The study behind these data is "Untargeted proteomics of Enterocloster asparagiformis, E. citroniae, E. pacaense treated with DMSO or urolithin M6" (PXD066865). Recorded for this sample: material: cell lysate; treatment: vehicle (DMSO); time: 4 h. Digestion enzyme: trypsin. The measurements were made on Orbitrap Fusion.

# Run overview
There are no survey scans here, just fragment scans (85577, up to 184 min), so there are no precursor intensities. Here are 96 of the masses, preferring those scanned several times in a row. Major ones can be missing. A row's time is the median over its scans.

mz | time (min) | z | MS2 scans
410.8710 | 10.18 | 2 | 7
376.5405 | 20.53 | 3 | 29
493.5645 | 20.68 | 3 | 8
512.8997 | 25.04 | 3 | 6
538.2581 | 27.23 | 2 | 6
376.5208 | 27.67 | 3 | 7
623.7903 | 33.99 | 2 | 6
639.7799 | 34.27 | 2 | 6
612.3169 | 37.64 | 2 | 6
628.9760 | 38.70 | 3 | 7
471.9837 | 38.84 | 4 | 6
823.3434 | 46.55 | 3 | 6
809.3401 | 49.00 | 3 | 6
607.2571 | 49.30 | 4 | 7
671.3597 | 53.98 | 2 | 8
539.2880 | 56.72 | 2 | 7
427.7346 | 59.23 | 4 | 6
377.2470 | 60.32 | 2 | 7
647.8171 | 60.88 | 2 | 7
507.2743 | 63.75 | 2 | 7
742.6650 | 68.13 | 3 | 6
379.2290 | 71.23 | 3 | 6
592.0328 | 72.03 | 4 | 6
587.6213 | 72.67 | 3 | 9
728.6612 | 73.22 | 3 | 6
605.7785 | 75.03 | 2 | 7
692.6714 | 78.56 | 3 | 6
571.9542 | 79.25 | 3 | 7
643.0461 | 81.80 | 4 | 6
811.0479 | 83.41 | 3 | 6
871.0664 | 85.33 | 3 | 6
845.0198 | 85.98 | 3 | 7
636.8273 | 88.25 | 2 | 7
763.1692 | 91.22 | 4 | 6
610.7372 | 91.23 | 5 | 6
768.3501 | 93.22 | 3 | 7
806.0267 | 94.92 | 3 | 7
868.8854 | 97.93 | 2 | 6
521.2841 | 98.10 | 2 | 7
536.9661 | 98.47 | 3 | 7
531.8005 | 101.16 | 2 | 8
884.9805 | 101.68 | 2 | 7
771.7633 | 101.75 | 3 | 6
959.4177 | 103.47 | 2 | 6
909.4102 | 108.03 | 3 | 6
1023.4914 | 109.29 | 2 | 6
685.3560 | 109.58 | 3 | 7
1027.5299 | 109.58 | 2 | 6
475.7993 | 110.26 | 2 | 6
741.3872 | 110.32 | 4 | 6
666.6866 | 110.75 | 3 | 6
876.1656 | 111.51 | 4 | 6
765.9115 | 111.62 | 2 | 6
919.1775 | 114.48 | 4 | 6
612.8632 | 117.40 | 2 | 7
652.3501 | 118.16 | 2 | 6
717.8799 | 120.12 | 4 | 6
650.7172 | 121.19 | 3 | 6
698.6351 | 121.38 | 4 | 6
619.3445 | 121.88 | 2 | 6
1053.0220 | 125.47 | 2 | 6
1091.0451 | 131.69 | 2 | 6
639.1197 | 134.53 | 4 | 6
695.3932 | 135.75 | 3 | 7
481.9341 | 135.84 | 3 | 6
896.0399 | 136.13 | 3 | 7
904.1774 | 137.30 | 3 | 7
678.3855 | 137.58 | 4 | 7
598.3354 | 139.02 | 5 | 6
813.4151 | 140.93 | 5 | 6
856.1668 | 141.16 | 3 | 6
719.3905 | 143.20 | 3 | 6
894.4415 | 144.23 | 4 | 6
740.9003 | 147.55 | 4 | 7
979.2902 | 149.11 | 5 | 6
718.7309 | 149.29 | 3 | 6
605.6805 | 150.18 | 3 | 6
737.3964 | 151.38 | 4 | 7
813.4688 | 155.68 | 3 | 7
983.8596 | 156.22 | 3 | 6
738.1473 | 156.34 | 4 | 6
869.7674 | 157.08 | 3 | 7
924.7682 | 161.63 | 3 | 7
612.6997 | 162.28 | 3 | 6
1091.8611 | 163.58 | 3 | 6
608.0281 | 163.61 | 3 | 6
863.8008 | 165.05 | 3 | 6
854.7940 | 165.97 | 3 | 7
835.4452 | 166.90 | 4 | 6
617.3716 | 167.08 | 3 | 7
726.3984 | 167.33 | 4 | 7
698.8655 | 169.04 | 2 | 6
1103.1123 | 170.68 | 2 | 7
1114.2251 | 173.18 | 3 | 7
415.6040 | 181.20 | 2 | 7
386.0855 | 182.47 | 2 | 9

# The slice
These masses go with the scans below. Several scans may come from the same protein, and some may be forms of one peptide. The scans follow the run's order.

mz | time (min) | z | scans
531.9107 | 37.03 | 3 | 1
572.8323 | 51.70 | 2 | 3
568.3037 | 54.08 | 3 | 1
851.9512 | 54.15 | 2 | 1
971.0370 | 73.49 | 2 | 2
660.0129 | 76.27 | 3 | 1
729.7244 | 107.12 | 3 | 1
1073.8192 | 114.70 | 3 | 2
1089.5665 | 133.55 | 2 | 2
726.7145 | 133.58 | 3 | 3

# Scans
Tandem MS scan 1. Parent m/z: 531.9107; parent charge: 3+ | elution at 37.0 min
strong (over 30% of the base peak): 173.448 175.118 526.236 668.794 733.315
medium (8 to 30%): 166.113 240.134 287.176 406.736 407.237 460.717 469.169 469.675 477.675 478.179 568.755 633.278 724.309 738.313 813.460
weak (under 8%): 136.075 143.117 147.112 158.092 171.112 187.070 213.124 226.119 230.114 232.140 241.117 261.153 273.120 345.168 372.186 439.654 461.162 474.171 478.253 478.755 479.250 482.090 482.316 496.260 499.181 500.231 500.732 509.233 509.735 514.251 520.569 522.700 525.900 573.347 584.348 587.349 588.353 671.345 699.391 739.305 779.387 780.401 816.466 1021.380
Candidates:
1. KEAESEC[+58.0055]ADIERR [90%]
Protein: V-type ATP synthase subunit E (WMQ36_04720, A0ABV1D1K1, Enterocloster hominis)
Fragment matches:
175.118: y1
166.113: y2²⁺
573.347: y4
287.176: y4²⁺
460.717: y7²⁺
568.755: y9²⁺
633.278: y10²⁺
668.794: y11²⁺
733.315: y12²⁺
1021.380: b9
158.092: y1-NH3
671.345: y5-NH3
724.309: y12-H2O²⁺
240.134: b2-H2O
241.117: b2-NH3
526.236: prec-NH3³⁺
187.070: int(AD)

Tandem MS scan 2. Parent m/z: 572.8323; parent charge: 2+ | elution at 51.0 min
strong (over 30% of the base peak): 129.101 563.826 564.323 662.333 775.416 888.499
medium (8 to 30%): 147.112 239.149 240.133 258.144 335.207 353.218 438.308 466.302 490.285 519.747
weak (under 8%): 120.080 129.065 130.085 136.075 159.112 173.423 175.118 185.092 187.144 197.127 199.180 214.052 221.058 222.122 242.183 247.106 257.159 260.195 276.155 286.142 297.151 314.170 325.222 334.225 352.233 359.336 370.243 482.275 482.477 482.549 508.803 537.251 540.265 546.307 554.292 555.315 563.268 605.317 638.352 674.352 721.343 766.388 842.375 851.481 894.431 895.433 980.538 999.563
Candidates:
1. QKLIGDTIEK [99%]
Protein: V-type ATP synthase subunit E (WMQ36_04720, A0ABV1D1K1, Enterocloster hominis)
Fragment matches:
147.112: y1
276.155: y2
490.285: y4
605.317: y5
662.333: y6
775.416: y7
888.499: y8
508.803: y9²⁺
257.159: b2
370.243: b3
129.101: y1-H2O
130.085: y1-NH3
258.144: y2-H2O
999.563: y9-NH3
239.149: b2-H2O
240.133: b2-NH3
352.233: b3-H2O
353.218: b3-NH3
466.302: b4-NH3
638.352: b6-NH3
980.538: b9-H2O
563.826: prec-H2O²⁺
564.323: prec-H2O²⁺ 13C

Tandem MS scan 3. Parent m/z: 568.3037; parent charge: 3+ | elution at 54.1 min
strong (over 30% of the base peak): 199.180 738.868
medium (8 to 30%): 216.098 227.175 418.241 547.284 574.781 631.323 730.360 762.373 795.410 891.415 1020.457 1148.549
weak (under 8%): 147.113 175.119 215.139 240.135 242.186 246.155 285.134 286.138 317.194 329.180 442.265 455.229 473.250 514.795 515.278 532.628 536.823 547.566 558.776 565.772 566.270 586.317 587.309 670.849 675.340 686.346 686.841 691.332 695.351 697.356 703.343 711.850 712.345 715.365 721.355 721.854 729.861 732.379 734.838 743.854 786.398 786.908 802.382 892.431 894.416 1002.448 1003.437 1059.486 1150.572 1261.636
Candidates:
1. IISQIKEESQETAAR [99%]
Protein: V-type ATP synthase subunit E (WMQ36_04720, A0ABV1D1K1, Enterocloster hominis)
Fragment matches:
175.119: y1
246.155: y2
317.194: y3
418.241: y4
547.284: y5
675.340: y6
762.373: y7
891.415: y8
1020.457: y9
1148.549: y10
574.781: y10²⁺
1261.636: y11
631.323: y11²⁺
695.351: y12²⁺
738.868: y13²⁺
795.410: y14²⁺
227.175: b2
442.265: b4
1002.448: y9-H2O
1003.437: y9-NH3
565.772: y10-H2O²⁺
566.270: y10-NH3²⁺
686.346: y12-H2O²⁺
686.841: y12-NH3²⁺
729.861: y13-H2O²⁺
730.360: y13-NH3²⁺
786.398: y14-H2O²⁺
199.180: a2
216.098: int(SQ)
242.186: int(IK)
329.180: int(ISQ)

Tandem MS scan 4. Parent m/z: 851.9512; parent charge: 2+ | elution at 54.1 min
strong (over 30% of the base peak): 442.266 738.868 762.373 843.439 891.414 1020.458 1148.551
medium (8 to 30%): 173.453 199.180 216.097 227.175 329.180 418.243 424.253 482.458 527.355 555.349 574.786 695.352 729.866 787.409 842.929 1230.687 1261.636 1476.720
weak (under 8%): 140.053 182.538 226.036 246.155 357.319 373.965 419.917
The same neutral mass as scan 3, in a different charge state and at about the same time. Recurring here: scan 3's y7, y8, y9, y10, y10²⁺, y11, y12²⁺ and y13²⁺.
Candidates:
1. IISQIKEESQETAAR [99%]
Protein: V-type ATP synthase subunit E (WMQ36_04720, A0ABV1D1K1, Enterocloster hominis)
Fragment matches:
246.155: y2
418.243: y4
762.373: y7
891.414: y8
1020.458: y9
1148.551: y10
574.786: y10²⁺
1261.636: y11
695.352: y12²⁺
1476.720: y13
738.868: y13²⁺
227.175: b2
442.266: b4
555.349: b5
729.866: y13-H2O²⁺
424.253: b4-H2O
199.180: a2
527.355: a5
843.439: prec-NH3²⁺
216.097: int(SQ)
329.180: int(ISQ)

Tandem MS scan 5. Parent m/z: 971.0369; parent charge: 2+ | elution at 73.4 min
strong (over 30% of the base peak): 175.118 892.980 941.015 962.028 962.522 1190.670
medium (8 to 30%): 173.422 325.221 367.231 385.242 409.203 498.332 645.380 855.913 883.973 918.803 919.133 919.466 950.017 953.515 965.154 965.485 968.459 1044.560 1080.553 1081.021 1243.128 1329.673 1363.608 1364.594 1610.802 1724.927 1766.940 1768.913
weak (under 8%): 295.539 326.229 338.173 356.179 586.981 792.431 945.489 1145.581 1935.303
Candidates: unknown

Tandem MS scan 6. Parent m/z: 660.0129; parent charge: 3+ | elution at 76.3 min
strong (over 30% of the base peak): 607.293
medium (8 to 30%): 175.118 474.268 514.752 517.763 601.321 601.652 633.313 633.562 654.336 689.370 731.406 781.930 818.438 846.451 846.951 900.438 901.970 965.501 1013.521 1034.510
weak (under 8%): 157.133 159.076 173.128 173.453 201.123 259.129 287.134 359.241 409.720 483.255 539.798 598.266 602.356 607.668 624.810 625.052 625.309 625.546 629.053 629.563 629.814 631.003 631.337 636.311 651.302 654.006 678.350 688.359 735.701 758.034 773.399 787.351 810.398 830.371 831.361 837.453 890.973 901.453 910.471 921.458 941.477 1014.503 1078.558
Candidates:
1. SAQEGKGELLFSEKDLAR [99%]
Protein: V-type ATP synthase subunit E (WMQ36_04720, A0ABV1D1K1, Enterocloster hominis)
Fragment matches:
175.118: y1
359.241: y3
474.268: y4
602.356: y5
731.406: y6
818.438: y7
409.720: y7²⁺
965.501: y8
483.255: y8²⁺
539.798: y9²⁺
689.370: y12²⁺
781.930: y14²⁺
846.451: y15²⁺
910.471: y16²⁺
631.003: y17³⁺
159.076: b2
287.134: b3
787.351: b8
900.438: b9
1013.521: b10
810.398: b15²⁺
837.453: y15-H2O²⁺
901.970: y16-NH3²⁺
654.006: prec-H2O³⁺
654.336: prec-NH3³⁺
631.337: y17³⁺ 13C
846.951: y15²⁺ 13C

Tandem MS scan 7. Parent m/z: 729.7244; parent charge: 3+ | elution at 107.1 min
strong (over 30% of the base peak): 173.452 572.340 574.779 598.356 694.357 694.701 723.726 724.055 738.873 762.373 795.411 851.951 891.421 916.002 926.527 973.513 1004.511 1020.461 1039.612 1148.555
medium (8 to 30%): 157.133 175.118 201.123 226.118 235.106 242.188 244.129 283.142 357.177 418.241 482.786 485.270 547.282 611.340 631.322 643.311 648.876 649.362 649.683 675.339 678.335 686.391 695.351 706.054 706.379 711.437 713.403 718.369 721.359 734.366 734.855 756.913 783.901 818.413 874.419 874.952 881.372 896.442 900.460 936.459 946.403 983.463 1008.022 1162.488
Against scan 3, this peptide measures about 484.26 Da heavier. Shared peaks include scan 3's y8, y9, y10, y10²⁺, y11²⁺, y12²⁺, y13²⁺ and y14²⁺. Moved by the same mass: scan 3's b2 to 711.437 (b7 here), b4 to 926.527 (b9 here).
Candidates:
1. AGLDKIISQIKEESQETAAR [99%]
Protein: V-type ATP synthase subunit E (WMQ36_04720, A0ABV1D1K1, Enterocloster hominis)
Fragment matches:
175.118: y1
418.241: y4
547.282: y5
675.339: y6
762.373: y7
891.421: y8
1020.461: y9
1148.555: y10
574.779: y10²⁺
631.322: y11²⁺
695.351: y12²⁺
738.873: y13²⁺
795.411: y14²⁺
851.951: y15²⁺
916.002: y16²⁺
973.513: y17²⁺
357.177: b4
485.270: b5
598.356: b6
711.437: b7
926.527: b9
1039.612: b10
648.876: b12²⁺
713.403: b13²⁺
756.913: b14²⁺
723.726: prec-H2O³⁺
724.055: prec-NH3³⁺
201.123: int(IS)
242.188: int(KI)
244.129: int(DK)

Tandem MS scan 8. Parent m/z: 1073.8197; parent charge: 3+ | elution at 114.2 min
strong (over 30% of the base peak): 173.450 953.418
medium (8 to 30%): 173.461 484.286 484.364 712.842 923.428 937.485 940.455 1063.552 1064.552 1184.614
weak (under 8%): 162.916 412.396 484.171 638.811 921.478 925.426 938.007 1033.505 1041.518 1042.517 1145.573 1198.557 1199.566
Candidates: no peptide assigned

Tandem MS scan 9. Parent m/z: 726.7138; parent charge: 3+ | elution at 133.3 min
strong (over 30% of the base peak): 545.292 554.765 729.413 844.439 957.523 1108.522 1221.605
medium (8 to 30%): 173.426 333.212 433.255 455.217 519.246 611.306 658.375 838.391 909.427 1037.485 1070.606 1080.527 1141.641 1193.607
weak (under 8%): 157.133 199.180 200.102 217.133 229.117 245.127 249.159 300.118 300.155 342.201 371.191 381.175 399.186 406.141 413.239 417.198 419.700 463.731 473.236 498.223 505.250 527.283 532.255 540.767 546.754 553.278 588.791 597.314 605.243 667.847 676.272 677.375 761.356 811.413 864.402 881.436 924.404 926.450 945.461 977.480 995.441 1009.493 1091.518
Candidates:
1. LYRPFC[+58.0055]AQALIDAIPDSVK [40%]
Fragment matches:
333.212: y3
545.292: y5
658.375: y6
729.413: y7
844.439: y8
957.523: y9
1070.606: y10
1141.641: y11
433.255: b3
217.133: b3²⁺
677.375: b5
838.391: b6
419.700: b6²⁺
909.427: b7
455.217: b7²⁺
1037.485: b8
519.246: b8²⁺
1108.522: b9
554.765: b9²⁺
1221.605: b10
611.306: b10²⁺
667.847: b11²⁺
527.283: y5-H2O
249.159: a2
881.436: a7
1009.493: a8
1080.527: a9
1193.607: a10
200.102: int(AQ)
229.117: int(ID)
245.127: int(PF)
300.118: int(PDS)
300.155: int(IDA)
342.201: int(LID)
399.186: int(PDSV)
406.141: int(PFC[+58.0055])
413.239: int(ALID)
676.272: int(PFC[+58.0055]AQA)

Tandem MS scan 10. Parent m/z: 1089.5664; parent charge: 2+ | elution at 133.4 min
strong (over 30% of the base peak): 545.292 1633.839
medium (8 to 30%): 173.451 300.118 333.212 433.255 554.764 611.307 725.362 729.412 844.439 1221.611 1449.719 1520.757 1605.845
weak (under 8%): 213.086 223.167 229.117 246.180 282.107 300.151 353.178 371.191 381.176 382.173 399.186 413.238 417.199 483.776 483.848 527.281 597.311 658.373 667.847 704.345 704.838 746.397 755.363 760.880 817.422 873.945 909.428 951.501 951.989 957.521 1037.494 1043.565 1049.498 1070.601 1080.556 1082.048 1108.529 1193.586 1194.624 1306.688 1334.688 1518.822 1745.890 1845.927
Candidates:
1. LYRPFC[+58.0055]AQALIDAIPDSVK [40%]
Fragment matches:
246.180: y2
333.212: y3
545.292: y5
658.373: y6
729.412: y7
844.439: y8
957.521: y9
1070.601: y10
1745.890: y16
433.255: b3
909.428: b7
1037.494: b8
1108.529: b9
554.764: b9²⁺
1221.611: b10
611.307: b10²⁺
1334.688: b11
667.847: b11²⁺
1449.719: b12
725.362: b12²⁺
1520.757: b13
760.880: b13²⁺
1633.839: b14
817.422: b14²⁺
1845.927: b16
527.281: y5-H2O
1306.688: a11
1605.845: a14
1080.556: prec-H2O²⁺
213.086: int(PD)
229.117: int(ID)
282.107: int(PDS-H2O)
300.118: int(PDS)
399.186: int(PDSV)
413.238: int(ALID)

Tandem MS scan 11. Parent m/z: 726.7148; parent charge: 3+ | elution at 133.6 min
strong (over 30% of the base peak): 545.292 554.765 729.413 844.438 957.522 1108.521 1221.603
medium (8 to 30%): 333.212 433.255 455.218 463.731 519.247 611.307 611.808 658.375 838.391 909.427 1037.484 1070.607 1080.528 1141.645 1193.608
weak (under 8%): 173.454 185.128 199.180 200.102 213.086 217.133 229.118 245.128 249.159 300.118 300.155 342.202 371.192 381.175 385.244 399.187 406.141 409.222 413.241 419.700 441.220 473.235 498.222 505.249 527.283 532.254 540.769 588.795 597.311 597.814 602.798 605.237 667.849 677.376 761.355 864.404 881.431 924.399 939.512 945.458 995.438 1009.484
Candidates:
1. LYRPFC[+58.0055]AQALIDAIPDSVK [40%]
Fragment matches:
333.212: y3
545.292: y5
658.375: y6
729.413: y7
844.438: y8
957.522: y9
1070.607: y10
1141.645: y11
433.255: b3
217.133: b3²⁺
677.376: b5
838.391: b6
419.700: b6²⁺
909.427: b7
455.218: b7²⁺
1037.484: b8
519.247: b8²⁺
1108.521: b9
554.765: b9²⁺
1221.603: b10
611.307: b10²⁺
667.849: b11²⁺
527.283: y5-H2O
939.512: y9-H2O
602.798: b10-NH3²⁺
249.159: a2
881.431: a7
1009.484: a8
1080.528: a9
1193.608: a10
185.128: int(AL)
200.102: int(AQ)
213.086: int(PD)
229.118: int(ID)
245.128: int(PF)
300.118: int(PDS)
300.155: int(IDA)
342.202: int(LID)
399.187: int(PDSV)
406.141: int(PFC[+58.0055])
413.241: int(ALID)
605.237: int(PFC[+58.0055]AQ)
611.808: b10²⁺ 13C

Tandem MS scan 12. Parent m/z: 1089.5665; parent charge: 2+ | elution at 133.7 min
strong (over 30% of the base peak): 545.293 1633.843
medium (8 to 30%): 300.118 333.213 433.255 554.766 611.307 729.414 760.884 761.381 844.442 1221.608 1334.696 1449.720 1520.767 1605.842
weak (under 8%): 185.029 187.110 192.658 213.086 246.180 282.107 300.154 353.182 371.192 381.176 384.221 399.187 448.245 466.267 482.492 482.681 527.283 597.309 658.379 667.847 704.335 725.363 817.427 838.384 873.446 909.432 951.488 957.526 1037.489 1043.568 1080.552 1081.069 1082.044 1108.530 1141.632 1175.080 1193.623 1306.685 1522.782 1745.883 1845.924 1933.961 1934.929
Candidates:
1. LYRPFC[+58.0055]AQALIDAIPDSVK [40%]
Fragment matches:
246.180: y2
333.213: y3
448.245: y4
545.293: y5
658.379: y6
729.414: y7
844.442: y8
957.526: y9
1141.632: y11
1745.883: y16
873.446: y16²⁺
951.488: y17²⁺
433.255: b3
838.384: b6
909.432: b7
1037.489: b8
1108.530: b9
554.766: b9²⁺
1221.608: b10
611.307: b10²⁺
1334.696: b11
667.847: b11²⁺
1449.720: b12
725.363: b12²⁺
1520.767: b13
760.884: b13²⁺
1633.843: b14
817.427: b14²⁺
1845.924: b16
527.283: y5-H2O
1605.842: a14
1080.552: prec-H2O²⁺
187.110: int(SV)
213.086: int(PD)
282.107: int(PDS-H2O)
300.118: int(PDS)
300.154: int(IDA)
399.187: int(PDSV)
761.381: b13²⁺ 13C

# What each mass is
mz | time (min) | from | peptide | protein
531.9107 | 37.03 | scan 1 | KEAESEC[+58.0055]ADIERR | V-type ATP synthase subunit E (A0ABV1D1K1)
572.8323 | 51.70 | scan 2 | QKLIGDTIEK | V-type ATP synthase subunit E (A0ABV1D1K1)
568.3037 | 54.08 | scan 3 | IISQIKEESQETAAR | V-type ATP synthase subunit E (A0ABV1D1K1)
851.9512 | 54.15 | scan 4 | IISQIKEESQETAAR | V-type ATP synthase subunit E (A0ABV1D1K1)
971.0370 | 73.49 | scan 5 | unassigned | -
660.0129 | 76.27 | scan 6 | SAQEGKGELLFSEKDLAR | V-type ATP synthase subunit E (A0ABV1D1K1)
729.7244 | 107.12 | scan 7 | AGLDKIISQIKEESQETAAR | V-type ATP synthase subunit E (A0ABV1D1K1)
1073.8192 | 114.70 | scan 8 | unassigned | -
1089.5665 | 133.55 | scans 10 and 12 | LYRPFC[+58.0055]AQALIDAIPDSVK (only a guess) | -
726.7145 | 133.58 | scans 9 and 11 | LYRPFC[+58.0055]AQALIDAIPDSVK (only a guess) | -

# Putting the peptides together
- Scans 1, 2, 3, 4, 6 and 7: 5 peptides of V-type ATP synthase subunit E (WMQ36_04720, A0ABV1D1K1, Enterocloster hominis). These scans cover residues 2-21, 39-51, 80-89 and 113-130 of its 197 residues.